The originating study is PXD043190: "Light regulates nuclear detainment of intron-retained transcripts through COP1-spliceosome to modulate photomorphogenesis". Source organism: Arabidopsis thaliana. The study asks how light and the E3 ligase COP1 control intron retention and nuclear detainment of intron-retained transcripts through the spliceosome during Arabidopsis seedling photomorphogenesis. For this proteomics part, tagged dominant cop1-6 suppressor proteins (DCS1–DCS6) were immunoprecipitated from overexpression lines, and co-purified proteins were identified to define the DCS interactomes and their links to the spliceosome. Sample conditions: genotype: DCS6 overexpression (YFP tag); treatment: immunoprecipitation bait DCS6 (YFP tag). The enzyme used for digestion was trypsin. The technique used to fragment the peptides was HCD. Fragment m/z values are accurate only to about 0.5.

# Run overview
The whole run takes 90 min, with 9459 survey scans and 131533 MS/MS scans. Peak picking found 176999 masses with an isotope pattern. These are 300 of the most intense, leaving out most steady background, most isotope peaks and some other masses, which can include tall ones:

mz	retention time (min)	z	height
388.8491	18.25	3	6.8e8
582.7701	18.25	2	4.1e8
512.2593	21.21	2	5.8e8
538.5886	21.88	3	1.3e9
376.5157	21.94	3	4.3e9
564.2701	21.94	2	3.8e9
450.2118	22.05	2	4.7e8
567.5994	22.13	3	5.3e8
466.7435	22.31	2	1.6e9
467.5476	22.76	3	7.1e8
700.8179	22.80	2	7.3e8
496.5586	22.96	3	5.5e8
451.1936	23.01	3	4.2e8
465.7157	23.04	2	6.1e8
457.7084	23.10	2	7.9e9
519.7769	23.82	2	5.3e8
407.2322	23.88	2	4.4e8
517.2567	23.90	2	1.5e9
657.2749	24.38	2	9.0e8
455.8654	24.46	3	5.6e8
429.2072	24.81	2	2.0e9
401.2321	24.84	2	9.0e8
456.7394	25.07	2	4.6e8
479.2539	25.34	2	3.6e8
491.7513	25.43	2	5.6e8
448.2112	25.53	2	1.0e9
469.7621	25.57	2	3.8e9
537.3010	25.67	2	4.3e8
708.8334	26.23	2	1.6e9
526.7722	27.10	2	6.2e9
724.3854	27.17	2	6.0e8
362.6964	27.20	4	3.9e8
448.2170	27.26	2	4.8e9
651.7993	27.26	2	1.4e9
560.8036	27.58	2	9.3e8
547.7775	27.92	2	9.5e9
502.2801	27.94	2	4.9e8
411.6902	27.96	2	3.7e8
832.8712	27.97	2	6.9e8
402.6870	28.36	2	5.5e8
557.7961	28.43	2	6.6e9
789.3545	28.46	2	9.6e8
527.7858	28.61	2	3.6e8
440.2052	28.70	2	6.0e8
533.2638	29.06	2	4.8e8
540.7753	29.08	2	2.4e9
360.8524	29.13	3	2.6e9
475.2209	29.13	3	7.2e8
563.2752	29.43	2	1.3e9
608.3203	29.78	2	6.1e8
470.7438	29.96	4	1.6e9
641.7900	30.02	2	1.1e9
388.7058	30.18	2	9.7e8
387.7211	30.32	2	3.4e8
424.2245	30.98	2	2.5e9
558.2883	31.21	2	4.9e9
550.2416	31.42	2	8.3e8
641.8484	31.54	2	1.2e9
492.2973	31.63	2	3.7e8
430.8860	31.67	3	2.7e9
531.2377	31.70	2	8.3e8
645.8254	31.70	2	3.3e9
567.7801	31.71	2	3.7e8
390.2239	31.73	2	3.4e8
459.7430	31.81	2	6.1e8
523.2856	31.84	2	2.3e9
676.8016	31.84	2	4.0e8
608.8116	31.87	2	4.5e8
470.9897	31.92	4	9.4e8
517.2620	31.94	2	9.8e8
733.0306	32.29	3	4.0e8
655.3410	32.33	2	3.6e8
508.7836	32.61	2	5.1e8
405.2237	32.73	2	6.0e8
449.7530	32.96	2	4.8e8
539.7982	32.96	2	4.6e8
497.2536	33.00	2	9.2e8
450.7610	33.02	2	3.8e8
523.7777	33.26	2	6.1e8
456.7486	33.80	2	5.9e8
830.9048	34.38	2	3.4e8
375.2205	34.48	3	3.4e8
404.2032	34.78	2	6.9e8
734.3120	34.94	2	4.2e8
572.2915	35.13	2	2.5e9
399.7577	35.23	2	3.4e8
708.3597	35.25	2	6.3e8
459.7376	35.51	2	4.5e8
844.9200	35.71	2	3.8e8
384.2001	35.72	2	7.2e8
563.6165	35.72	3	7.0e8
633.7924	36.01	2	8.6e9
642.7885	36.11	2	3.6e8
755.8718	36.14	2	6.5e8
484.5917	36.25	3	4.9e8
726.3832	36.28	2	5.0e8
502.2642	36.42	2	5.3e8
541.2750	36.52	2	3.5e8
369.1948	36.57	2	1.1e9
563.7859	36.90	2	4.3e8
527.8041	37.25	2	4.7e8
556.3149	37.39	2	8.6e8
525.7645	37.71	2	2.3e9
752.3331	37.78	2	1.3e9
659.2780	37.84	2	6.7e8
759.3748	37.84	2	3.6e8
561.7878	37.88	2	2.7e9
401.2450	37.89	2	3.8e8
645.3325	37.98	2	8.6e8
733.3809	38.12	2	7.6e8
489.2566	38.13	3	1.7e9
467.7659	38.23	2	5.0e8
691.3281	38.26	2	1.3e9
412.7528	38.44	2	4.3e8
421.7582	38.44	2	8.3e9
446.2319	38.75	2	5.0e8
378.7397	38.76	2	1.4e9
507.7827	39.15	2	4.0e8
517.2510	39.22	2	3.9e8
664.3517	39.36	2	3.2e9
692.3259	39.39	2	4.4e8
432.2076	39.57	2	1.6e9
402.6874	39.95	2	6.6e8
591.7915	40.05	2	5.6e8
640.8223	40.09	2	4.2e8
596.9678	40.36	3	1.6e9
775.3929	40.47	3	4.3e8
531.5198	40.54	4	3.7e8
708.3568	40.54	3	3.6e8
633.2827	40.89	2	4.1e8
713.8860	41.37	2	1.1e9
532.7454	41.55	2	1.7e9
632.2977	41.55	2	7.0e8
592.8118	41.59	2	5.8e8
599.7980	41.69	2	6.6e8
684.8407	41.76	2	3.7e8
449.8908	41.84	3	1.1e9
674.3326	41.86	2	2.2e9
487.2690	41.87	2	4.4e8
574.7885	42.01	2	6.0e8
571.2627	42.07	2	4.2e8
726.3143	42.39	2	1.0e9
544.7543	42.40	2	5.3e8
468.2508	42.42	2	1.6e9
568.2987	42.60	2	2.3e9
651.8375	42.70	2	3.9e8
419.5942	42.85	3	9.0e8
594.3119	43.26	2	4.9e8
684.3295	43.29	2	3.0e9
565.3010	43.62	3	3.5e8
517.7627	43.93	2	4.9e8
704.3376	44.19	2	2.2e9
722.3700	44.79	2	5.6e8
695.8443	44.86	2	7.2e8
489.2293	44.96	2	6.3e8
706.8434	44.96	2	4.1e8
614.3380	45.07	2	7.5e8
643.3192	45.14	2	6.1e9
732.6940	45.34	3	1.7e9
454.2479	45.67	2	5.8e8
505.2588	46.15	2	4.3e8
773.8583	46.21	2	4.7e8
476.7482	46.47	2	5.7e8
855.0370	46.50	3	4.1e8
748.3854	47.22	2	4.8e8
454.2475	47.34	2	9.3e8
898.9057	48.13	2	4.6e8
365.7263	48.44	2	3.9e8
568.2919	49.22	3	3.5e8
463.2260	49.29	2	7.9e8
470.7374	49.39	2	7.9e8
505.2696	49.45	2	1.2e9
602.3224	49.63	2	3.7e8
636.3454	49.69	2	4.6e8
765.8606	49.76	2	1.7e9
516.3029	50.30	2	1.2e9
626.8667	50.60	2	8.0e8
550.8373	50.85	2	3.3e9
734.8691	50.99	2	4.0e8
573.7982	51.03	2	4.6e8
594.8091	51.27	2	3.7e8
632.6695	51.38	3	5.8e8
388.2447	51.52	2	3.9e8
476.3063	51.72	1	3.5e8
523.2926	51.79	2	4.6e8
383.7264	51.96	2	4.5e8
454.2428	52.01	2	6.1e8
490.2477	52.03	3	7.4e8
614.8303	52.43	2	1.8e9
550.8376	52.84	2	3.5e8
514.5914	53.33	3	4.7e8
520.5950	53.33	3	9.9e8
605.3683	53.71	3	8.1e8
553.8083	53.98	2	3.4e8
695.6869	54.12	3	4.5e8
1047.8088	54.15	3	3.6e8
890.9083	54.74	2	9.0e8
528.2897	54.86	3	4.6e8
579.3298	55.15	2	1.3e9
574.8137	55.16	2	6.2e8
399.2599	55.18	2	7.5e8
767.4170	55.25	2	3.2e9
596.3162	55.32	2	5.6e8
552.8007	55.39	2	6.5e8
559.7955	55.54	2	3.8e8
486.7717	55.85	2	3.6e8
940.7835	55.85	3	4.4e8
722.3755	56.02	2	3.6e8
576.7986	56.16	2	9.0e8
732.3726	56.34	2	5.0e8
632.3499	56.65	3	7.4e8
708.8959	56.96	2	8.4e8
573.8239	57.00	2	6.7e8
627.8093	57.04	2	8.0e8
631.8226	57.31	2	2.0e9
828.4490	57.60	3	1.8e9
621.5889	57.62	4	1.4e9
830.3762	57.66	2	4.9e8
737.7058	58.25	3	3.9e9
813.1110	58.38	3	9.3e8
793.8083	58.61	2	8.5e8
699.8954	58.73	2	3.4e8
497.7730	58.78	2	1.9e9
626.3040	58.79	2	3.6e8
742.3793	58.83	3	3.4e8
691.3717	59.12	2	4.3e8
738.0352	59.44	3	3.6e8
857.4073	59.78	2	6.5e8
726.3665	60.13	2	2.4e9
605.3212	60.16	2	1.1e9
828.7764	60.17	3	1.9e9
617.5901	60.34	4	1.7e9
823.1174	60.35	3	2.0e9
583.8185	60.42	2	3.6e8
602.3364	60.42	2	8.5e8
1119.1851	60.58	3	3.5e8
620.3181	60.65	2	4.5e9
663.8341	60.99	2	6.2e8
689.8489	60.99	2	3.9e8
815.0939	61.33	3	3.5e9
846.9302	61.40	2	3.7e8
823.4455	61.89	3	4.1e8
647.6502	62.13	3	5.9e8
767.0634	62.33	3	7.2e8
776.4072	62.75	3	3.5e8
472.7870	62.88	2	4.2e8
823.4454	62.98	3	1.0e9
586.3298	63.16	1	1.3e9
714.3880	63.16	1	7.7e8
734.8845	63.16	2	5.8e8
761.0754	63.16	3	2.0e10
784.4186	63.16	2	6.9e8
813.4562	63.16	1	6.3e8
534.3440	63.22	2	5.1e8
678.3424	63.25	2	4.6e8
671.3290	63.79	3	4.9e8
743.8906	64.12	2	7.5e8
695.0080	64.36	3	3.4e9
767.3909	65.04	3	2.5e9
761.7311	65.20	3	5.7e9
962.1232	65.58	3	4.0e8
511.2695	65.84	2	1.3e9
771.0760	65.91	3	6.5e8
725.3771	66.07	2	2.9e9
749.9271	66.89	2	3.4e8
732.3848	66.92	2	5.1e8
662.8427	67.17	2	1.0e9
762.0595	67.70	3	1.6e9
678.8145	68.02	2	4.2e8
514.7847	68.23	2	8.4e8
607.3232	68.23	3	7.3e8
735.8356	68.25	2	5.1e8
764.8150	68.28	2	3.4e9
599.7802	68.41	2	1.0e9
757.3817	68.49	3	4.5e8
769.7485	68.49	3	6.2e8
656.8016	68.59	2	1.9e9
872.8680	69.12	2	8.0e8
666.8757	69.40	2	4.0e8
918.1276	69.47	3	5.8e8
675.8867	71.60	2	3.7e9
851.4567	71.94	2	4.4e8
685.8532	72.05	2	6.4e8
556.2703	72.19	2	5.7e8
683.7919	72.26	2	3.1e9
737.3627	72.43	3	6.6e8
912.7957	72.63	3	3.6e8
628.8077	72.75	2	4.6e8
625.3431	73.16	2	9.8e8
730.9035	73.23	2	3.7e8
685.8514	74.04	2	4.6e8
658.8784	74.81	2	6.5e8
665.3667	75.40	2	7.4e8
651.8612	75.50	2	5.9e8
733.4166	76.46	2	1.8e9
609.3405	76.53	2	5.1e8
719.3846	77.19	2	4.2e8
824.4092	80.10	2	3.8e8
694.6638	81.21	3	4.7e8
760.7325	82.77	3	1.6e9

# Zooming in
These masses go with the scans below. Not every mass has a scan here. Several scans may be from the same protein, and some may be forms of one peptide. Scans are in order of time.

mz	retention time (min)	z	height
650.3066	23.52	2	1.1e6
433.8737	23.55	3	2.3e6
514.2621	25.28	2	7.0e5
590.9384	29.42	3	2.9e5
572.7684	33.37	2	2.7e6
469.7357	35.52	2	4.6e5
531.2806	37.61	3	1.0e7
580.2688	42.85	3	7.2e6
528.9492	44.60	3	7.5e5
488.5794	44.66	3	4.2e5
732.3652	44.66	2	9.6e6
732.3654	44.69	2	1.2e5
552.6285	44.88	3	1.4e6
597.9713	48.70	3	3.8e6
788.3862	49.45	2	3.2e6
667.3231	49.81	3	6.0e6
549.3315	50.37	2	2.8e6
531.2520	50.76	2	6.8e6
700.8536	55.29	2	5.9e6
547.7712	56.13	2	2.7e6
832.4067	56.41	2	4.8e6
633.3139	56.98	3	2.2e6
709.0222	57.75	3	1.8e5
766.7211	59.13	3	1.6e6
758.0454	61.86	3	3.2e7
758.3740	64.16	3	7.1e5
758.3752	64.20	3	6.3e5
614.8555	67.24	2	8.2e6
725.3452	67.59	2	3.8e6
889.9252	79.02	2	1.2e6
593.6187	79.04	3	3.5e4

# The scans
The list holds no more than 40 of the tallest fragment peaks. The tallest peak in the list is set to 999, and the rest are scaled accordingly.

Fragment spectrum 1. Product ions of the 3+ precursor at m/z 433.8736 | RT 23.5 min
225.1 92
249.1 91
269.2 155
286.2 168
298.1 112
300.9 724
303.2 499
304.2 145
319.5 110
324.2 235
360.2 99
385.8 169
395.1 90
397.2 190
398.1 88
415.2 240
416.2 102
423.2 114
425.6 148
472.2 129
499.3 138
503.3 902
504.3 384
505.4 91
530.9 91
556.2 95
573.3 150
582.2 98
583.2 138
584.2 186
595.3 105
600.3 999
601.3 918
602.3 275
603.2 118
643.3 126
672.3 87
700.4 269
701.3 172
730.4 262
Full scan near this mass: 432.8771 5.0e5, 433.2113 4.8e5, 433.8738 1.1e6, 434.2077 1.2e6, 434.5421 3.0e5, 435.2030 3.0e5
Putative peptide: NYHGEVPAEQR - 0.99
Explained peaks: 303.2: y(2); 503.3: y(4); 600.3: y(5); 300.9: y(5)++; 415.2: b(3); 472.2: b(4); 700.4: b(6); 499.3: b(9)++; 286.2: y(2)-NH3; 397.2: b(3)-H2O; 583.2: b(5)-H2O; 504.3: y(4) 13C

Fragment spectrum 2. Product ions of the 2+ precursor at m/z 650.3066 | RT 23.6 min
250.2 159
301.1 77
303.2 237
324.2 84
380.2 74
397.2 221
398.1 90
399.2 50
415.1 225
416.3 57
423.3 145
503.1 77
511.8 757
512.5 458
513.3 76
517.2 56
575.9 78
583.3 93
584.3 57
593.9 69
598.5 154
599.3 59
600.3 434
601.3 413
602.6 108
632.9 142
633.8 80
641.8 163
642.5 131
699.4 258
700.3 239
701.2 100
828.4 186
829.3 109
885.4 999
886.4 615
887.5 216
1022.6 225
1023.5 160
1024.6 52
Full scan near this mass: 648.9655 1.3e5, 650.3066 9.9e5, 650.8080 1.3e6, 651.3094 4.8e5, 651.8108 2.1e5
The same neutral mass as scan 1, at another charge and at about the same time. The peaks in common include that scan's b(3), b(6), y(2), y(4) and y(5).
Putative peptide: NYHGEVPAEQR - 0.99
Explained peaks: 303.2: y(2); 503.1: y(4); 600.3: y(5); 699.4: y(6); 828.4: y(7); 885.4: y(8); 1022.6: y(9); 511.8: y(9)++; 415.1: b(3); 700.3: b(6); 397.2: b(3)-H2O; 250.2: a(2); 583.3: y(5)-NH3 or b(5)-H2O; 416.3: b(3) 13C; 701.2: b(6) 13C; 829.3: y(7) 13C; 886.4: y(8) 13C; 1023.5: y(9) 13C

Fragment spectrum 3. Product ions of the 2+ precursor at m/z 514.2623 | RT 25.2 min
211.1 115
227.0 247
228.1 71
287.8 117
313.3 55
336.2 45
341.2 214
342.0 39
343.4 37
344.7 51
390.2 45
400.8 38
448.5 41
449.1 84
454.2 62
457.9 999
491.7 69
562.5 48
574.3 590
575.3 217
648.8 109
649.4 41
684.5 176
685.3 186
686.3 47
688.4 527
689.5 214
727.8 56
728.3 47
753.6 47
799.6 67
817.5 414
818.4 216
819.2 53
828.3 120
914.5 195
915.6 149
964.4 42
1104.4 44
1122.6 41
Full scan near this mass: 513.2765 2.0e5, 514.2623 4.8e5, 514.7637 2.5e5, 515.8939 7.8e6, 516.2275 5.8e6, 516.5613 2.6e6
Putative peptide: LPENPSGASR - 0.99
Explained peaks: 390.2: y(4); 574.3: y(6); 287.8: y(6)++; 688.4: y(7); 344.7: y(7)++; 817.5: y(8); 914.5: y(9); 457.9: y(9)++; 211.1: b(2); 454.2: b(4); 575.3: y(6) 13C; 689.5: y(7) 13C; 818.4: y(8) 13C

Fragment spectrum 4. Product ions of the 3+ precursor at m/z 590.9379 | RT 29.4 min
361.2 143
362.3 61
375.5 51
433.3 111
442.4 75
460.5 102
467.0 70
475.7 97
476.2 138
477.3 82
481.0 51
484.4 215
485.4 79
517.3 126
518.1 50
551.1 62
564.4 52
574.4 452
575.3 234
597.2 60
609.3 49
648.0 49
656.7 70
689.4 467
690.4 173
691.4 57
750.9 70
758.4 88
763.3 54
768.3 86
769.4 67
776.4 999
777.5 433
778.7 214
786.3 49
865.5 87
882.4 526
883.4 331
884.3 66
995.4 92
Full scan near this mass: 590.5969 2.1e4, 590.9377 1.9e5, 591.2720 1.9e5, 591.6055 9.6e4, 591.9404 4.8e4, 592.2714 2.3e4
Putative peptide: GSEADHGNNISDGGVSVR - 0.99
Explained peaks: 361.2: y(3); 517.3: y(5); 574.4: y(6); 689.4: y(7); 776.4: y(8); 476.2: y(14)+++; 597.2: b(6); 768.3: b(8); 882.4: b(9); 995.4: b(10); 758.4: y(8)-H2O; 690.4: y(7) 13C; 777.5: y(8) 13C; 883.4: b(9) 13C

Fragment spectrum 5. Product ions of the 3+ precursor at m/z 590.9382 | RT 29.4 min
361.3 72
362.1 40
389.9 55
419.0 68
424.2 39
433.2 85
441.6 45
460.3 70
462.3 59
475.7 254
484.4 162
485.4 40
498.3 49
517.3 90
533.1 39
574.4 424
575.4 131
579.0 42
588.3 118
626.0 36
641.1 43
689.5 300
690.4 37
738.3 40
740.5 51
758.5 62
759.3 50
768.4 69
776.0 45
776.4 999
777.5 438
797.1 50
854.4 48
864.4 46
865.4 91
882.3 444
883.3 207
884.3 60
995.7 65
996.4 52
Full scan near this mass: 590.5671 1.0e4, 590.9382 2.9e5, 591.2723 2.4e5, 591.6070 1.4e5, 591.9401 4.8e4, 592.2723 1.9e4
The same precursor as scan 4 and at about the same time. Shared peaks include scan 4's b(8), b(9), b(10), y(3), y(5), y(6), y(7) and y(8).
Putative peptide: GSEADHGNNISDGGVSVR - 0.90
Explained peaks: 361.3: y(3); 517.3: y(5); 574.4: y(6); 689.5: y(7); 776.4: y(8); 768.4: b(8); 882.3: b(9); 995.7: b(10); 498.3: b(10)++; 758.5: y(8)-H2O; 864.4: b(9)-H2O; 865.4: b(9)-NH3; 575.4: y(6) 13C; 690.4: y(7) 13C; 777.5: y(8) 13C; 883.3: b(9) 13C

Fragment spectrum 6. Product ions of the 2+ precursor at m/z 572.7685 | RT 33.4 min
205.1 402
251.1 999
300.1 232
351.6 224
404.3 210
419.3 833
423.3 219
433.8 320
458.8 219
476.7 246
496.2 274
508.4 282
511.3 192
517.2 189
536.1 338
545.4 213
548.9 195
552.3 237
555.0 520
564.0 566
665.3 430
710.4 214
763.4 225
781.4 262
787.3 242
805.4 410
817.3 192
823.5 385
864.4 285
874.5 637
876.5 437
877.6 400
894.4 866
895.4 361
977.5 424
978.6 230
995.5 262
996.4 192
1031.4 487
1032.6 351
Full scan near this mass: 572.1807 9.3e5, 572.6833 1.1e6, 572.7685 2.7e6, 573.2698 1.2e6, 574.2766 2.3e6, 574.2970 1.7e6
Putative peptide: IGEVHEGTATM - 0.99
Explained peaks: 251.1: y(2); 1031.4: y(10); 300.1: b(3); 536.1: b(5); 665.3: b(6); 823.5: b(8); 894.4: b(9); 995.5: b(10); 805.4: b(8)-H2O; 977.5: b(10)-H2O; 423.3: y(8)++ or y(4); 564.0: precursor-H2O++; 895.4: b(9) 13C; 978.6: b(10)-H2O 13C; 996.4: b(10) 13C; 1032.6: y(10) 13C

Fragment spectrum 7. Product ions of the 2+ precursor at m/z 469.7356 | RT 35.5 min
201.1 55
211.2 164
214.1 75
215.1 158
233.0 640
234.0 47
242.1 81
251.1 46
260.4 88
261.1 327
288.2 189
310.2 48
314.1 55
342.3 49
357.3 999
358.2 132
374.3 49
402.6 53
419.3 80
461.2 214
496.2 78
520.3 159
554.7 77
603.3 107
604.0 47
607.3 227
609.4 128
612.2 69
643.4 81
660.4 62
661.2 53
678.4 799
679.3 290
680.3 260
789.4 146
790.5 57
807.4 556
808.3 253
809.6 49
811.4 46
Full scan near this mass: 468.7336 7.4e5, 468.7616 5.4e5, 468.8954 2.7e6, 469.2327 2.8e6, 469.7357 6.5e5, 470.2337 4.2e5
Putative peptide: MEASYPIK - 0.98
Explained peaks: 357.3: y(3); 520.3: y(4); 607.3: y(5); 678.4: y(6); 807.4: y(7); 261.1: b(2); 419.3: b(4); 679.3: b(6); 242.1: y(2)-H2O; 660.4: y(6)-H2O; 789.4: y(7)-H2O; 314.1: b(3)-H2O; 233.0: a(2); 358.2: y(3) 13C; 808.3: y(7) 13C

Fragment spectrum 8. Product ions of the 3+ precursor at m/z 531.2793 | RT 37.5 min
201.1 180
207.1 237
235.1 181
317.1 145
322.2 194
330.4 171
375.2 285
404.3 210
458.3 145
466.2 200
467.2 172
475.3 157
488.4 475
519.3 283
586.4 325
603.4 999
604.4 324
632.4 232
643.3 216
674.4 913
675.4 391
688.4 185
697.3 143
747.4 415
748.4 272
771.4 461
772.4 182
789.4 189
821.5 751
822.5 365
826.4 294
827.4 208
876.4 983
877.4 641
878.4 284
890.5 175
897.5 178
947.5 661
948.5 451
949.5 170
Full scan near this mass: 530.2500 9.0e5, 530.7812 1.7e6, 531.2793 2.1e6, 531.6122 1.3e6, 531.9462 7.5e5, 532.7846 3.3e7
Putative peptide: KQSGGQGQFADITVR - 0.99
Explained peaks: 375.2: y(3); 488.4: y(4); 603.4: y(5); 674.4: y(6); 821.5: y(7); 475.3: y(8)++; 201.1: b(4)++; 458.3: b(5); 586.4: b(6); 643.3: b(7); 322.2: b(7)++; 771.4: b(8); 466.2: y(8)-H2O++; 604.4: y(5) 13C; 675.4: y(6) 13C; 772.4: b(8) 13C; 822.5: y(7) 13C

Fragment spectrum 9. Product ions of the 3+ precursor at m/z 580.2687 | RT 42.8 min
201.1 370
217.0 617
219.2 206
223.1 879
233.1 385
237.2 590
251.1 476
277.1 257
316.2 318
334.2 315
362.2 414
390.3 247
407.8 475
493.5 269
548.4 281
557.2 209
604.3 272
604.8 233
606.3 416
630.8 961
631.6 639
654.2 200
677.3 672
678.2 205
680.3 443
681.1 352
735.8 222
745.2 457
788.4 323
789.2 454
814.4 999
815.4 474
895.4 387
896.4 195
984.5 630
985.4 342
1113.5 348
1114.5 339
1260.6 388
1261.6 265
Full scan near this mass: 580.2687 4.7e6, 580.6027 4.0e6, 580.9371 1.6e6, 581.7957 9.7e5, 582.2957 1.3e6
Putative peptide: YSEVFEGIHATDNEK - 0.99
Explained peaks: 390.3: y(3); 606.3: y(5); 677.3: y(6); 814.4: y(7); 407.8: y(7)++; 984.5: y(9); 1113.5: y(10); 557.2: y(10)++; 1260.6: y(11); 630.8: y(11)++; 680.3: y(12)++; 745.2: y(13)++; 788.4: y(14)++; 251.1: b(2); 548.4: y(10)-H2O++; 735.8: y(13)-H2O++; 233.1: b(2)-H2O; 362.2: b(3)-H2O; 223.1: a(2); 678.2: y(6) 13C; 815.4: y(7) 13C; 985.4: y(9) 13C; 1261.6: y(11) 13C

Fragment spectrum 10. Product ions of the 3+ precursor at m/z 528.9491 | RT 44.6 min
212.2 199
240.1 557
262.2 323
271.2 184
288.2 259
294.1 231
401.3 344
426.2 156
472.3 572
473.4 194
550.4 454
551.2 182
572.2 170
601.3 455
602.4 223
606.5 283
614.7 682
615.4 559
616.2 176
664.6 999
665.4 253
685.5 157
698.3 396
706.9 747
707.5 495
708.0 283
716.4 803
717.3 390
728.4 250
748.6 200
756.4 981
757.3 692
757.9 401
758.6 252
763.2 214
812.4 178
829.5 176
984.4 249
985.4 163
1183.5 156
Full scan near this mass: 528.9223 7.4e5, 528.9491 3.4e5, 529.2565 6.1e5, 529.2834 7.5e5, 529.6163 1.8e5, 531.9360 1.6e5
Putative peptide: ATNRPSELDEAILR - 0.99
Explained peaks: 288.2: y(2); 401.3: y(3); 472.3: y(4); 601.3: y(5); 716.4: y(6); 829.5: y(7); 572.2: y(10)++; 706.9: y(12)++; 756.4: b(7); 984.4: b(9); 271.2: y(2)-NH3; 812.4: y(7)-NH3; 748.6: y(13)-H2O++; 426.2: b(4)-NH3 or b(8)-H2O++; 473.4: y(4) 13C; 602.4: y(5) 13C; 717.3: y(6) 13C; 985.4: b(9) 13C

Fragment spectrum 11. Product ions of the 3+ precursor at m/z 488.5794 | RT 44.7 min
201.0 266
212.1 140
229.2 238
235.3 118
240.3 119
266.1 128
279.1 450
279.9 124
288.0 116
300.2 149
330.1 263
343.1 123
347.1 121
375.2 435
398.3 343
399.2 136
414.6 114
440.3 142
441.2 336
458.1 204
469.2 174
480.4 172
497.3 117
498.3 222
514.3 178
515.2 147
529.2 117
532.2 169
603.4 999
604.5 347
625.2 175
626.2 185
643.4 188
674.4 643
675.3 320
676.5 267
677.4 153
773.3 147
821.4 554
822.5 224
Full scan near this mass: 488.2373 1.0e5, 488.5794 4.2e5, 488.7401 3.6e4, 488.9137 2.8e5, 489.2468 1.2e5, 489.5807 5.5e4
Relative to scan 8, this peptide measures about 128.10 Da lighter. Recurring here: that scan's y(3), y(5), y(6) and y(7). Moved by the same mass: that scan's b(5) to 330.1 (b(4) here), b(6) to 458.1 (b(5) here), b(8) to 643.4 (b(7) here).
Putative peptide: QSGGQGQFADITVR - 0.99
Explained peaks: 375.2: y(3); 603.4: y(5); 674.4: y(6); 821.4: y(7); 330.1: b(4); 458.1: b(5); 643.4: b(7); 441.2: b(5)-NH3; 497.3: b(6)-H2O; 625.2: b(7)-H2O or y(12)++; 604.5: y(5) 13C; 675.3: y(6) 13C; 822.5: y(7) 13C

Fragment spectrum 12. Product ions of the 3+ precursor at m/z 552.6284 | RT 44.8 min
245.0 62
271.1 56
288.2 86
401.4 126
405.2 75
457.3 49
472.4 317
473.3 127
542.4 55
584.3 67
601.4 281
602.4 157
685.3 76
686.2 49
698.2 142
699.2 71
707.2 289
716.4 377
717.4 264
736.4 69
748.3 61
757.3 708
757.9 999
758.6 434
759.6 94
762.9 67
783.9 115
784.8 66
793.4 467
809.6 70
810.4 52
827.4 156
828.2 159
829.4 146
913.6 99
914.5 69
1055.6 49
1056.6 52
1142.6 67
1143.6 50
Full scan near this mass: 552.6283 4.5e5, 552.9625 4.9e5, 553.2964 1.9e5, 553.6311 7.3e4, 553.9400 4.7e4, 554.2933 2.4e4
Relative to scan 10, the neutral mass is about 71.04 Da heavier. Shared peaks include that scan's y(2), y(3), y(4), y(5), y(6) and y(12)++. Moved by the same mass: that scan's b(7) to 827.4 (b(8) here), b(9) to 1055.6 (b(10) here).
Putative peptide: AATNRPSELDEAILR - 0.99
Explained peaks: 288.2: y(2); 401.4: y(3); 472.4: y(4); 601.4: y(5); 716.4: y(6); 1142.6: y(10); 707.2: y(12)++; 757.9: y(13)++; 827.4: b(8); 1055.6: b(10); 685.3: b(13)++; 271.1: y(2)-NH3; 748.3: y(13)-H2O++; 783.9: y(14)-H2O++; 405.2: b(8)-H2O++; 473.3: y(4) 13C; 1143.6: y(10) 13C

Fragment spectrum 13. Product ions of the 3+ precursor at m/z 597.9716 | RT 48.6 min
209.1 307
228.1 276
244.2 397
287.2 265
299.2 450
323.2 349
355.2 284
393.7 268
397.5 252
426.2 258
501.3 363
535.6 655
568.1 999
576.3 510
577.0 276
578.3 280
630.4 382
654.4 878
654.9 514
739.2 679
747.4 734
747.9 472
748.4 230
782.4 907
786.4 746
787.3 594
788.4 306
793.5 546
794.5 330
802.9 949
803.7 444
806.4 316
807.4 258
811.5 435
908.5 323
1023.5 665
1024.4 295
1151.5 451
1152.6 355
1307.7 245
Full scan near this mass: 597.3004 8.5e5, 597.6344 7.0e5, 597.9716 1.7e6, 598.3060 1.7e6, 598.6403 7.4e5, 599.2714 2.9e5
Putative peptide: AVQWGVQDDYEVVRK - 0.99
Explained peaks: 501.3: y(4); 630.4: y(5); 793.5: y(6); 397.5: y(6)++; 908.5: y(7); 1023.5: y(8); 1151.5: y(9); 576.3: y(9)++; 1307.7: y(11); 654.4: y(11)++; 747.4: y(12)++; 811.5: y(13)++; 299.2: b(3); 794.5: y(6) 13C; 1024.4: y(8) 13C; 1152.6: y(9) 13C

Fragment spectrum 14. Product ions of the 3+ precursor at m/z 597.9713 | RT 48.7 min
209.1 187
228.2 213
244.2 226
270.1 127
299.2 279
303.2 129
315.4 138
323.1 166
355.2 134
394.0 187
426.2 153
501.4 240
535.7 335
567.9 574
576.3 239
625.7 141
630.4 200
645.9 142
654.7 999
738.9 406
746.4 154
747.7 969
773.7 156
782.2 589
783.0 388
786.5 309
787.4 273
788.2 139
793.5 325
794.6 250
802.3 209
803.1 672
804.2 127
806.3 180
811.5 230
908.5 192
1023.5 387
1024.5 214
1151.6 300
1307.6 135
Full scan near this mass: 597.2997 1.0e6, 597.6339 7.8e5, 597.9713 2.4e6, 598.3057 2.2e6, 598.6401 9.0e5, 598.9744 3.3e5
Same precursor as scan 13 and at about the same time. Shared peaks include that scan's y(7), y(8), y(9), y(9)++, y(11), y(11)++, y(12)++ and y(13)++.
Putative peptide: AVQWGVQDDYEVVRK - 0.99
Explained peaks: 303.2: y(2); 501.4: y(4); 630.4: y(5); 793.5: y(6); 908.5: y(7); 1023.5: y(8); 1151.6: y(9); 576.3: y(9)++; 625.7: y(10)++; 1307.6: y(11); 654.7: y(11)++; 747.7: y(12)++; 811.5: y(13)++; 299.2: b(3); 1024.5: y(8) 13C

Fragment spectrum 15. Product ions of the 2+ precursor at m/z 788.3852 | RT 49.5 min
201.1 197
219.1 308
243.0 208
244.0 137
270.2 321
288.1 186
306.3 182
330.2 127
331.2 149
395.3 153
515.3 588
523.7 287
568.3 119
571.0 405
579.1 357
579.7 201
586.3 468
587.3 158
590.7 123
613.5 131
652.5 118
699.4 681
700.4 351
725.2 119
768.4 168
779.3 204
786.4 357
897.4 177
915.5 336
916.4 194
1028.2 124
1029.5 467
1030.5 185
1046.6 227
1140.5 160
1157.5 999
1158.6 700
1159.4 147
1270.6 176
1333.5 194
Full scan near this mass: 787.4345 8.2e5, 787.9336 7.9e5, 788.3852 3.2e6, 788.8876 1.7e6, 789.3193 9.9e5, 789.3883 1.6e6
Putative peptide: AVDHYLSENQISTV - 0.99
Explained peaks: 219.1: y(2); 306.3: y(3); 586.3: b(5); 699.4: b(6); 786.4: b(7); 915.5: b(8); 1029.5: b(9); 515.3: b(9)++; 1157.5: b(10); 1270.6: b(11); 201.1: y(2)-H2O; 288.1: y(3)-H2O; 568.3: b(5)-H2O; 768.4: b(7)-H2O; 897.4: b(8)-H2O; 1140.5: b(10)-NH3; 395.3: a(4); 779.3: precursor-H2O++; 587.3: b(5) 13C; 700.4: b(6) 13C; 916.4: b(8) 13C; 1030.5: b(9) 13C; 1158.6: b(10) 13C

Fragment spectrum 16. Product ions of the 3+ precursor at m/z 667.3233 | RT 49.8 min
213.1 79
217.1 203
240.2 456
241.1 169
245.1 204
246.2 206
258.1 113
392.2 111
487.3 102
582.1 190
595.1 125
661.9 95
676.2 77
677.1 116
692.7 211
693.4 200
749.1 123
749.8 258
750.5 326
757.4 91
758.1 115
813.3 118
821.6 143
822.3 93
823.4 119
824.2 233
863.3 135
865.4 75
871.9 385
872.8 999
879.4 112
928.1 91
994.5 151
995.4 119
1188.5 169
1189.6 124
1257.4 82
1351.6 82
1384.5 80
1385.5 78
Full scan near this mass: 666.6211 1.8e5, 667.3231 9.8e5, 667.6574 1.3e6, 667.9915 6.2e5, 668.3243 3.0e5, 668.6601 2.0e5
Putative peptide: KEPFFYGHDNYDQLVK - 0.99
Explained peaks: 246.2: y(2); 487.3: y(4); 879.4: y(7); 994.5: y(8); 1188.5: y(10); 595.1: y(10)++; 1351.6: y(11); 676.2: y(11)++; 749.8: y(12)++; 823.4: y(13)++; 871.9: y(14)++; 258.1: b(2); 757.4: b(12)++; 821.6: b(13)++; 240.2: b(2)-H2O; 995.4: y(8) 13C; 1189.6: y(10) 13C

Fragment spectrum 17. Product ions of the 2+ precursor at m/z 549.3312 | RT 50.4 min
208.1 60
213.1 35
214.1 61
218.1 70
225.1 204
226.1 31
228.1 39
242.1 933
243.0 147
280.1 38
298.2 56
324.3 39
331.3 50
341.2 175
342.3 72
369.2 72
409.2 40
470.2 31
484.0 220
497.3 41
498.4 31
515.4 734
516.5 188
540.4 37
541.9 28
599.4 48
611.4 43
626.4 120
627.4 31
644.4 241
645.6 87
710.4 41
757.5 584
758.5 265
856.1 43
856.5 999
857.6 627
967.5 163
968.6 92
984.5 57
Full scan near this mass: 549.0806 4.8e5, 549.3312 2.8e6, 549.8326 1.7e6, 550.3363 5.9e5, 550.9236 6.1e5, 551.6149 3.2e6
Putative peptide: LQVLEPSLAK - 0.99
Explained peaks: 218.1: y(2); 331.3: y(3); 515.4: y(5); 644.4: y(6); 757.5: y(7); 856.5: y(8); 984.5: y(9); 242.1: b(2); 341.2: b(3); 497.3: y(5)-H2O; 626.4: y(6)-H2O; 967.5: y(9)-NH3; 484.0: y(9)-H2O++; 225.1: b(2)-NH3; 324.3: b(3)-NH3; 214.1: a(2); 540.4: precursor-H2O++; 516.5: y(5) 13C; 645.6: y(6) 13C; 758.5: y(7) 13C; 857.6: y(8) 13C; 968.6: y(9)-NH3 13C

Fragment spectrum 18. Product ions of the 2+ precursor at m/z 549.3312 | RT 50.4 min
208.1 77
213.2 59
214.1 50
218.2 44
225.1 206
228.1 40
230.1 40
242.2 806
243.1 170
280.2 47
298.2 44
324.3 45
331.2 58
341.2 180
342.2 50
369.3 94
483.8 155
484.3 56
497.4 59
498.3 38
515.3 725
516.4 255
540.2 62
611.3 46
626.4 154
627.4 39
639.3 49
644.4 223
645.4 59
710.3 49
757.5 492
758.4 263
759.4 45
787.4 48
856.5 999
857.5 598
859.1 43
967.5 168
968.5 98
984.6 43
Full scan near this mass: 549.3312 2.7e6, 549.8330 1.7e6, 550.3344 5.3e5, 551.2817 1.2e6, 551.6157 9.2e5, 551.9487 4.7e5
The same precursor as scan 17 and at about the same time. Shared peaks include that scan's b(3), y(2), y(3), y(5), y(6), y(7), y(8) and y(9).
Putative peptide: LQVLEPSLAK - 0.99
Explained peaks: 218.2: y(2); 331.2: y(3); 515.3: y(5); 644.4: y(6); 757.5: y(7); 856.5: y(8); 984.6: y(9); 242.2: b(2); 341.2: b(3); 497.4: y(5)-H2O; 626.4: y(6)-H2O; 967.5: y(9)-NH3; 483.8: y(9)-H2O++; 225.1: b(2)-NH3; 324.3: b(3)-NH3; 516.4: y(5) 13C; 645.4: y(6) 13C; 758.4: y(7) 13C; 857.5: y(8) 13C; 968.5: y(9)-NH3 13C

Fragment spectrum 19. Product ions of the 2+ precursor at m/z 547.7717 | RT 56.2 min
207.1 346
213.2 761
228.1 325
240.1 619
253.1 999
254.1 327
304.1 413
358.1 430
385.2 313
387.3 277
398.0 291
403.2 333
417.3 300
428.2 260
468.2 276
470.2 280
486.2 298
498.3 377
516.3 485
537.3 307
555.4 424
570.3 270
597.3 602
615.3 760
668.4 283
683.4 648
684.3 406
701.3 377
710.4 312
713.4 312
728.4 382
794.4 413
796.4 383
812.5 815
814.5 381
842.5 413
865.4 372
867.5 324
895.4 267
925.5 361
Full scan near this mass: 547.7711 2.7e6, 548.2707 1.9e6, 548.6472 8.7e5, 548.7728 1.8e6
Putative peptide: VLGTDELNAY - 0.99
Explained peaks: 253.1: y(2); 213.2: b(2); 486.2: b(5); 615.3: b(6); 728.4: b(7); 842.5: b(8); 468.2: b(5)-H2O; 597.3: b(6)-H2O; 710.4: b(7)-H2O; 895.4: b(9)-H2O

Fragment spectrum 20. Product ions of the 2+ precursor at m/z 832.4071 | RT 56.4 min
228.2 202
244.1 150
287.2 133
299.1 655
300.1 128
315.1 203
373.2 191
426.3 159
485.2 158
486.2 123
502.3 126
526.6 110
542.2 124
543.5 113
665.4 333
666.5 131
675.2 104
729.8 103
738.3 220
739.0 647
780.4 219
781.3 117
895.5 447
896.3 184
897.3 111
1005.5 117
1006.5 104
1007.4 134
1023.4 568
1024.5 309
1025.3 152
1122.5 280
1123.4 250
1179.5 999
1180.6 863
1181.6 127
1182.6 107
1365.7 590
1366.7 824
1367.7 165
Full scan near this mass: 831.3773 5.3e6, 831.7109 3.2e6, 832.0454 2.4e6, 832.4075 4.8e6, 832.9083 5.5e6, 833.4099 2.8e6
Relative to scan 14, the neutral mass is about 128.09 Da lighter. The peaks in common include that scan's b(3). Moved by the same mass: scan 14's y(4) to 373.2 (y(3) here), y(5) to 502.3 (y(4) here), y(6) to 665.4 (y(5) here), y(7) to 780.4 (y(6) here), y(8) to 895.5 (y(7) here).
Putative peptide: AVQWGVQDDYEVVR - 0.99
Explained peaks: 373.2: y(3); 502.3: y(4); 665.4: y(5); 780.4: y(6); 895.5: y(7); 1023.4: y(8); 1122.5: y(9); 1179.5: y(10); 1365.7: y(11); 299.1: b(3); 485.2: b(4); 542.2: b(5); 1005.5: y(8)-H2O; 738.3: y(12)-H2O++; 666.5: y(5) 13C; 781.3: y(6) 13C; 896.3: y(7) 13C; 1024.5: y(8) 13C; 1123.4: y(9) 13C; 1180.6: y(10) 13C

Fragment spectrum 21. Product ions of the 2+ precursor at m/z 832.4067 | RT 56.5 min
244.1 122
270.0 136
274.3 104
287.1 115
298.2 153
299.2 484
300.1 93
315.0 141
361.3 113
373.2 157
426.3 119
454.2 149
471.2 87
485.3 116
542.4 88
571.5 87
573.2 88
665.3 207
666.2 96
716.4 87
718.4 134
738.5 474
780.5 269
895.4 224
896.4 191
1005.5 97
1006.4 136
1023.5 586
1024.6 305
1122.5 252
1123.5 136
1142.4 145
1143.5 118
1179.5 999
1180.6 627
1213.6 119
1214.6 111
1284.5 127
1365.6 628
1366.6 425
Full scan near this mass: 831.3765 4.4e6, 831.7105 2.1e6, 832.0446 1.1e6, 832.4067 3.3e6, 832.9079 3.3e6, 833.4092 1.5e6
The same precursor as scan 20 and at about the same time. The peaks in common include that scan's y(3), y(5), y(6), y(7), y(8), y(9), y(10) and y(11).
Putative peptide: AVQWGVQDDYEVVR - 0.99
Explained peaks: 274.3: y(2); 373.2: y(3); 665.3: y(5); 780.5: y(6); 895.4: y(7); 1023.5: y(8); 1122.5: y(9); 1179.5: y(10); 1365.6: y(11); 299.2: b(3); 485.3: b(4); 542.4: b(5); 1005.5: y(8)-H2O; 1006.4: y(8)-NH3; 738.5: y(12)-H2O++; 666.2: y(5) 13C; 1024.6: y(8) 13C; 1123.5: y(9) 13C; 1180.6: y(10) 13C; 1366.6: y(11) 13C

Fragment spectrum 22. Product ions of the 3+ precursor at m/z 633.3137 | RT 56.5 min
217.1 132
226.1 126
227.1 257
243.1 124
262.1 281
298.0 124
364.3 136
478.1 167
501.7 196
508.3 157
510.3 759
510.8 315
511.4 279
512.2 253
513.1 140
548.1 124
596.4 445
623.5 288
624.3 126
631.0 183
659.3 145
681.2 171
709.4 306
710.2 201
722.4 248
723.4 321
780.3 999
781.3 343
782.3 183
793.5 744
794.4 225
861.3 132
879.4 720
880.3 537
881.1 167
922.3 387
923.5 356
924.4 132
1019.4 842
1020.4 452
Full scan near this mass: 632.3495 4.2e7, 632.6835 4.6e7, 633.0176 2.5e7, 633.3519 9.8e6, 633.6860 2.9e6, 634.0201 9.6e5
Putative peptide: SENQHLAVPEAVDFVDK - 0.99
Explained peaks: 262.1: y(2); 508.3: y(4); 623.5: y(5); 722.4: y(6); 793.5: y(7); 922.3: y(8); 1019.4: y(9); 510.3: y(9)++; 217.1: b(2); 596.4: b(5); 709.4: b(6); 780.3: b(7); 879.4: b(8); 681.2: a(6); 781.3: b(7) 13C; 794.4: y(7) 13C; 1020.4: y(9) 13C

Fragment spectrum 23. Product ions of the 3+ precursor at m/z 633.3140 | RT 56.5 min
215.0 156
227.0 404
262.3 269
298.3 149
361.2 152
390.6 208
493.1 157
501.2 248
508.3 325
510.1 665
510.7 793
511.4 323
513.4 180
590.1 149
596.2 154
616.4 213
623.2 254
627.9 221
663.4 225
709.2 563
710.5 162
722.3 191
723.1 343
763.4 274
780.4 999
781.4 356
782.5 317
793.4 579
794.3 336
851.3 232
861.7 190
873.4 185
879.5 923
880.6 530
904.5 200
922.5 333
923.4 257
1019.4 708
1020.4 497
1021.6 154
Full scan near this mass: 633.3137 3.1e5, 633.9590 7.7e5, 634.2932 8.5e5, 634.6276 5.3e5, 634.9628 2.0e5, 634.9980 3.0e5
Same precursor as scan 22 and at about the same time. The peaks in common include that scan's b(8), y(2), y(4), y(6), y(7), y(8), y(9) and y(9)++.
Putative peptide: SENQHLAVPEAVDFVDK - 0.99
Explained peaks: 262.3: y(2); 361.2: y(3); 508.3: y(4); 722.3: y(6); 793.4: y(7); 922.5: y(8); 1019.4: y(9); 510.7: y(9)++; 596.2: b(5); 709.2: b(6); 780.4: b(7); 390.6: b(7)++; 879.5: b(8); 904.5: y(8)-H2O; 763.4: b(7)-NH3; 781.4: b(7) 13C; 794.3: y(7) 13C; 880.6: b(8) 13C; 1020.4: y(9) 13C

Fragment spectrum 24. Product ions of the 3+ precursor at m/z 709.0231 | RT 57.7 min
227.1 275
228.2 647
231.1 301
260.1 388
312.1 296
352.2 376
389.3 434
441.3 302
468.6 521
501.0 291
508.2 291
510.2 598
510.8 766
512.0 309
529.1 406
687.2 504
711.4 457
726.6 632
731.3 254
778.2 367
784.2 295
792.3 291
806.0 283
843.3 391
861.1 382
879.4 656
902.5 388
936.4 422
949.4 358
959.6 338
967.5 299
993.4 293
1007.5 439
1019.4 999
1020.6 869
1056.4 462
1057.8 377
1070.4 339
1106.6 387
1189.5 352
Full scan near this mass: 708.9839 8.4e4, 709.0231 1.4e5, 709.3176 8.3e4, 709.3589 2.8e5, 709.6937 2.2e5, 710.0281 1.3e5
Relative to scan 23, this peptide measures about 227.13 Da heavier. The peaks in common include that scan's y(4) and y(9). Moved by the same mass: scan 23's b(6) to 936.4 (b(8) here), b(7) to 1007.5 (b(9) here), b(8) to 1106.6 (b(10) here).
Putative peptide: INSENQHLAVPEAVDFVDK - 0.90
Explained peaks: 508.2: y(4); 312.1: y(5)++; 1019.4: y(9); 510.2: y(9)++; 1189.5: y(11); 784.2: y(14)++; 949.4: y(17)++; 228.2: b(2); 936.4: b(8); 1007.5: b(9); 1106.6: b(10)

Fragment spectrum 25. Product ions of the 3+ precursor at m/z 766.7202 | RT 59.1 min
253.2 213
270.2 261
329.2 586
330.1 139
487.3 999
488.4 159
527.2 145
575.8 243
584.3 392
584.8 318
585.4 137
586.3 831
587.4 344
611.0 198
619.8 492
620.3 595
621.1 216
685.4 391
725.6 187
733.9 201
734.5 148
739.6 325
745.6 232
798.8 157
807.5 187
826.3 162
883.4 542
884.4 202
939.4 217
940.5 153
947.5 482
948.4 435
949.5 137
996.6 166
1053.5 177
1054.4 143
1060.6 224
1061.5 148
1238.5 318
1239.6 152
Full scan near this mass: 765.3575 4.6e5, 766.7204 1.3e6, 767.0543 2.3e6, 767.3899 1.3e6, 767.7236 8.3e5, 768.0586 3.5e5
Putative peptide: IRPQEDSLNNAIDM[Oxidation]VVGTPGR - 0.99
Explained peaks: 329.2: y(3); 487.3: y(5); 586.3: y(6); 685.4: y(7); 947.5: y(9); 1060.6: y(10); 270.2: b(2); 826.3: b(7); 939.4: b(8); 1053.5: b(9); 527.2: b(9)++; 584.3: b(10)++; 1238.5: b(11); 619.8: b(11)++; 733.9: b(13)++; 807.5: b(14)++; 253.2: b(2)-NH3; 611.0: b(11)-H2O++; 488.4: y(5) 13C; 587.4: y(6) 13C; 940.5: b(8) 13C; 1054.4: b(9) 13C; 1061.5: y(10) 13C; 1239.6: b(11) 13C

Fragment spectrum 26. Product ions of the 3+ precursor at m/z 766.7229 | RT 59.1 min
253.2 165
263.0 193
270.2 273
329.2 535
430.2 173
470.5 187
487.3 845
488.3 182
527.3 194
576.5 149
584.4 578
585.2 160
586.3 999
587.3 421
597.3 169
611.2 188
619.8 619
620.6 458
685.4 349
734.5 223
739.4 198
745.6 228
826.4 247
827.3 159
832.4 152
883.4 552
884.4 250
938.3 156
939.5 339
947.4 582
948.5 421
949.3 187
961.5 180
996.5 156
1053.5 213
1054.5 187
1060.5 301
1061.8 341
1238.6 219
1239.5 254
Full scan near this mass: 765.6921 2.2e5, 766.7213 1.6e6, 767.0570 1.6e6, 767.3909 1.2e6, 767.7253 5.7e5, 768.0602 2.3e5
Same precursor as scan 25 and at about the same time. Shared peaks include scan 25's b(11), b(11)++, y(3), y(5), y(6), y(7), y(9) and y(10).
Putative peptide: IRPQEDSLNNAIDM[Oxidation]VVGTPGR - 0.99
Explained peaks: 329.2: y(3); 430.2: y(4); 487.3: y(5); 586.3: y(6); 685.4: y(7); 832.4: y(8); 947.4: y(9); 1060.5: y(10); 270.2: b(2); 739.4: b(6); 826.4: b(7); 939.5: b(8); 470.5: b(8)++; 1053.5: b(9); 527.3: b(9)++; 584.4: b(10)++; 1238.6: b(11); 619.8: b(11)++; 253.2: b(2)-NH3; 611.2: b(11)-NH3++ or b(11)-H2O++; 488.3: y(5) 13C; 587.3: y(6) 13C; 827.3: b(7) 13C; 948.5: y(9) 13C

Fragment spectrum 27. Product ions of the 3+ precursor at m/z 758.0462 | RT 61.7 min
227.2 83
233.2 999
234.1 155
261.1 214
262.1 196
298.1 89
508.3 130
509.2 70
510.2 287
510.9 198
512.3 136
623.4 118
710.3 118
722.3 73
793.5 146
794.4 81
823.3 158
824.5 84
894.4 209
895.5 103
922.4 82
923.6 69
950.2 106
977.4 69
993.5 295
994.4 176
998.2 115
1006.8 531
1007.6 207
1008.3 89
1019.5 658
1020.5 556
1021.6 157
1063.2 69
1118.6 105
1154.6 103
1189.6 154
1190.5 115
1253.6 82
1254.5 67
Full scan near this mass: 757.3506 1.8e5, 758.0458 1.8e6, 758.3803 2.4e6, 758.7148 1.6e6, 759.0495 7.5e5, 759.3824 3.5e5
Against scan 24, this peptide measures about 147.07 Da heavier. The peaks in common include scan 24's y(4), y(9), y(9)++ and y(11). Shifted by that mass: scan 24's b(9) to 1154.6 (b(10) here), b(10) to 1253.6 (b(11) here).
Putative peptide: FINSENQHLAVPEAVDFVDK - 0.99
Explained peaks: 508.3: y(4); 623.4: y(5); 722.3: y(6); 793.5: y(7); 922.4: y(8); 1019.5: y(9); 510.2: y(9)++; 1118.6: y(10); 1189.6: y(11); 1006.8: y(18)++; 1063.2: y(19)++; 261.1: b(2); 1154.6: b(10); 1253.6: b(11); 233.2: a(2); 794.4: y(7) 13C; 1190.5: y(11) 13C; 1254.5: b(11) 13C

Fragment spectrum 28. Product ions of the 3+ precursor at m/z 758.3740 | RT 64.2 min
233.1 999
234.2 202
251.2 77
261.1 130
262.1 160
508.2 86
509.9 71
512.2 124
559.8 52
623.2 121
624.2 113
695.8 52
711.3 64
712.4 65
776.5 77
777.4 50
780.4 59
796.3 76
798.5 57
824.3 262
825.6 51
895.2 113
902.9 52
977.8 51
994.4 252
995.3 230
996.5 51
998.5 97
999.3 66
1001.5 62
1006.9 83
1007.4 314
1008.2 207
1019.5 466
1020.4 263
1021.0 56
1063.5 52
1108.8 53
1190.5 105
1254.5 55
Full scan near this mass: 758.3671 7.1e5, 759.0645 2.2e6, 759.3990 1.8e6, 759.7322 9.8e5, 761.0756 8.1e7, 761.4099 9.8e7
Putative peptide: FIN[Deamidated]SENQHLAVPEAVDFVDK - 0.45 or FINSEN[Deamidated]QHLAVPEAVDFVDK - 0.30 or FINSENQ[Deamidated]HLAVPEAVDFVDK - 0.10
The site of the modification is ambiguous.
Explained peaks, taking the likeliest candidate: 262.1: y(2); 508.2: y(4); 623.2: y(5); 1019.5: y(9); 559.8: y(10)++; 1007.4: y(18)++; 1063.5: y(19)++; 261.1: b(2); 1254.5: b(11); 776.5: b(14)++; 1001.5: y(9)-H2O; 711.3: y(13)-H2O++; 233.1: a(2); 1020.4: y(9) 13C

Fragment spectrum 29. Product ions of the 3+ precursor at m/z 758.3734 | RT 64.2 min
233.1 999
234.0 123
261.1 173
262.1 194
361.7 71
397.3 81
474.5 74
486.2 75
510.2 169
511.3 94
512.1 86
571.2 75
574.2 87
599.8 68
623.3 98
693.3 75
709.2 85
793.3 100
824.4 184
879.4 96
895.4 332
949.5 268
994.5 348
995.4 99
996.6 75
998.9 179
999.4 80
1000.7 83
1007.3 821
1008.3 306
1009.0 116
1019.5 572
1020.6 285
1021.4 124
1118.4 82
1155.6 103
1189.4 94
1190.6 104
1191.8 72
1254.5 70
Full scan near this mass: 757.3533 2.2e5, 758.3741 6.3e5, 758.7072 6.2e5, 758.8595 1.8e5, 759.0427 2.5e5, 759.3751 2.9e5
Against scan 27, this peptide measures about 0.98 Da heavier. Recurring here: scan 27's b(2), y(5), y(7), y(9), y(9)++, y(10) and y(11).
Putative peptide: FIN[Deamidated]SENQHLAVPEAVDFVDK - 0.85 or FINSEN[Deamidated]QHLAVPEAVDFVDK - 0.10
The site of the modification is ambiguous.
Explained peaks, taking the likeliest candidate: 262.1: y(2); 623.3: y(5); 361.7: y(6)++; 793.3: y(7); 397.3: y(7)++; 1019.5: y(9); 510.2: y(9)++; 1118.4: y(10); 1189.4: y(11); 949.5: y(17)++; 1007.3: y(18)++; 261.1: b(2); 486.2: b(8)++; 1155.6: b(10); 1254.5: b(11); 574.2: b(5)-H2O; 233.1: a(2); 1020.6: y(9) 13C

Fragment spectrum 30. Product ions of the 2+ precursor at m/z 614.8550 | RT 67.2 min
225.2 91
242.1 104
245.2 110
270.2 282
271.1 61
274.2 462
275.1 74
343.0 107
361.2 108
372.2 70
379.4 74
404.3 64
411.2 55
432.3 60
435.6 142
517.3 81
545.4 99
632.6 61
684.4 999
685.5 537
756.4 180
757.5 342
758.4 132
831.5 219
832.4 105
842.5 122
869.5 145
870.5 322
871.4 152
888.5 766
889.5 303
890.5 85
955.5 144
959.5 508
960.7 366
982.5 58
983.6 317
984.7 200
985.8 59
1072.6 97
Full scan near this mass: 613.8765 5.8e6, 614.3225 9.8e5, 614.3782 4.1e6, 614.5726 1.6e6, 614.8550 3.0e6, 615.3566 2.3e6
Putative peptide: GVLAGFPVVDVR - 0.99
Explained peaks: 274.2: y(2); 684.4: y(6); 343.0: y(6)++; 831.5: y(7); 888.5: y(8); 959.5: y(9); 1072.6: y(10); 270.2: b(3); 545.4: b(6); 955.5: b(10); 372.2: y(3)-NH3; 242.1: a(3); 685.5: y(6) 13C; 832.4: y(7) 13C; 889.5: y(8) 13C; 960.7: y(9) 13C

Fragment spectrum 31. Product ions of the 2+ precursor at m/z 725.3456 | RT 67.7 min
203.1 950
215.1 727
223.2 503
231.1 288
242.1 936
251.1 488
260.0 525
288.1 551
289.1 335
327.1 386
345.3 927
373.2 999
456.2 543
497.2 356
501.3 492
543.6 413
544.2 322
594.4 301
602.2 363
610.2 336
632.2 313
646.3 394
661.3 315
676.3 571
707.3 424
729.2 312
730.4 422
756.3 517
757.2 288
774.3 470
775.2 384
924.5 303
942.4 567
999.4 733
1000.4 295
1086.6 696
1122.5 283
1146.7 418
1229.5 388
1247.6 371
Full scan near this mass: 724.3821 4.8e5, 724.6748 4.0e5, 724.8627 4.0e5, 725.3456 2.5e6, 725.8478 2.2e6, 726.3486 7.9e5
Putative peptide: DSGLQTGDPAGFTLA - 0.99
Explained peaks: 676.3: y(7); 1247.6: y(13); 260.0: b(3); 373.2: b(4); 501.3: b(5); 602.2: b(6); 774.3: b(8); 942.4: b(10); 999.4: b(11); 1146.7: b(12); 242.1: b(3)-H2O; 756.3: b(8)-H2O; 924.5: b(10)-H2O; 203.1: y(2) or b(2); 757.2: b(8)-H2O 13C; 1000.4: b(11) 13C

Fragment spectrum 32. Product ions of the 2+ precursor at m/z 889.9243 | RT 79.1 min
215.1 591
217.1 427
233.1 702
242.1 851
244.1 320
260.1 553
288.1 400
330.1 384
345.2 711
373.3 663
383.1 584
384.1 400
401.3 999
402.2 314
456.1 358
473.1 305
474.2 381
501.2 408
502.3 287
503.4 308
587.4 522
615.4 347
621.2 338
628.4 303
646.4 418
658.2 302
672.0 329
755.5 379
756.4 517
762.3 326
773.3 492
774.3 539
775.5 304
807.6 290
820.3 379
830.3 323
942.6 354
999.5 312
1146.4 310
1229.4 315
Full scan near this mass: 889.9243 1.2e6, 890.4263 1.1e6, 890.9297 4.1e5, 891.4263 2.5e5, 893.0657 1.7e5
Against scan 31, this peptide measures about 329.16 Da heavier. Shared peaks include that scan's b(3), b(4), b(5), b(8), b(10), b(11) and b(12).
Putative peptide: DSGLQTGDPAGFTLADTL - 0.90
Explained peaks: 233.1: y(2); 260.1: b(3); 373.3: b(4); 501.2: b(5); 774.3: b(8); 942.6: b(10); 999.5: b(11); 1146.4: b(12); 242.1: b(3)-H2O; 756.4: b(8)-H2O; 345.2: a(4)

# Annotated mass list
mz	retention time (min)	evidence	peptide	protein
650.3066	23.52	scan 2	NYHGEVPAEQR	RH39
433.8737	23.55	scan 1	NYHGEVPAEQR	RH39
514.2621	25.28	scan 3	LPENPSGASR	IP5P2
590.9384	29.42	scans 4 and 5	GSEADHGNNISDGGVSVR	IP5P2
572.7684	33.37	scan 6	IGEVHEGTATM	CPEFG
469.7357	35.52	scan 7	MEASYPIK	RD21B (or a close relative)
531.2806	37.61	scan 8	KQSGGQGQFADITVR	CPEFG
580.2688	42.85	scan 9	YSEVFEGIHATDNEK	CKA4
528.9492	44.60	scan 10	ATNRPSELDEAILR	AAA+ ATPase domain-containing protein (A0A654GAV3)
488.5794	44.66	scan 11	QSGGQGQFADITVR	CPEFG
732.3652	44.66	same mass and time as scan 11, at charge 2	QSGGQGQFADITVR	CPEFG
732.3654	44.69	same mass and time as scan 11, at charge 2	QSGGQGQFADITVR	CPEFG
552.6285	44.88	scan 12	AATNRPSELDEAILR	AAA+ ATPase domain-containing protein (A0A654GAV3)
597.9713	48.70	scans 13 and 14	AVQWGVQDDYEVVRK	CKA4
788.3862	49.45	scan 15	AVDHYLSENQISTV	RH39
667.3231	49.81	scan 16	KEPFFYGHDNYDQLVK	CKA4
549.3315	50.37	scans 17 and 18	LQVLEPSLAK	RH39
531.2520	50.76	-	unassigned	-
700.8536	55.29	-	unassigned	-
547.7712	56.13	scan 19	VLGTDELNAY	CKA4 (or a close relative)
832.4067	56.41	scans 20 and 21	AVQWGVQDDYEVVR	CKA4
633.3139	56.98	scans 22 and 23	SENQHLAVPEAVDFVDK	CKA4
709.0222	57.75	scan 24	INSENQHLAVPEAVDFVDK	CKA4
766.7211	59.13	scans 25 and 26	IRPQEDSLNNAIDM[Oxidation]VVGTPGR	RH39
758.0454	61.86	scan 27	FINSENQHLAVPEAVDFVDK	CKA4
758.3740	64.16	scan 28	FIN[Deamidated]SENQHLAVPEAVDFVDK (site uncertain)	CKA4
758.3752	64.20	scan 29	FIN[Deamidated]SENQHLAVPEAVDFVDK (site uncertain)	CKA4
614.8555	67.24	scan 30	GVLAGFPVVDVR	CPEFG
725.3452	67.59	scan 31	DSGLQTGDPAGFTLA	PSAK
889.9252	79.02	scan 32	DSGLQTGDPAGFTLADTL	PSAK
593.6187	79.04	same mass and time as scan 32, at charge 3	DSGLQTGDPAGFTLADTL	PSAK

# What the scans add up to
- Scans 1, 2, 15, 17, 18, 25 and 26: 4 peptides of DEAD-box ATP-dependent RNA helicase 39 (RH39, Q56X76). These scans cover residues 229-249, 360-369 and 385-409 of its 621 residues.
- Scans 3, 4 and 5: 2 peptides of Type I inositol polyphosphate 5-phosphatase 2 (IP5P2, Q9FUR2). These scans cover residues 69-86 and 292-301 of its 646 residues.
- Scans 6, 8, 11 and 30: 4 peptides of Elongation factor G, chloroplastic (CPEFG, Q9SI75). These scans cover residues 126-136, 585-599 and 639-650 of its 783 residues.
- Scans 9, 13, 14, 16, 19, 20, 21, 22, 23, 24, 27, 28 and 29: 8 peptides of Casein kinase II subunit alpha-4, chloroplastic (CKA4, O64816). These scans cover residues 123-137, 143-157, 322-337, 341-350 and 377-396 of its 432 residues. 1 of the peptides could also come from a close relative.
- Scans 10 and 12: 2 peptides of AAA+ ATPase domain-containing protein (At5g53540, A0A654GAV3). These scans cover residues 231-245 of its 403 residues.
- Scans 31 and 32: 2 peptides of Photosystem I reaction center subunit psaK, chloroplastic (PSAK, Q9SUI5). These scans cover residues 90-107 of its 130 residues.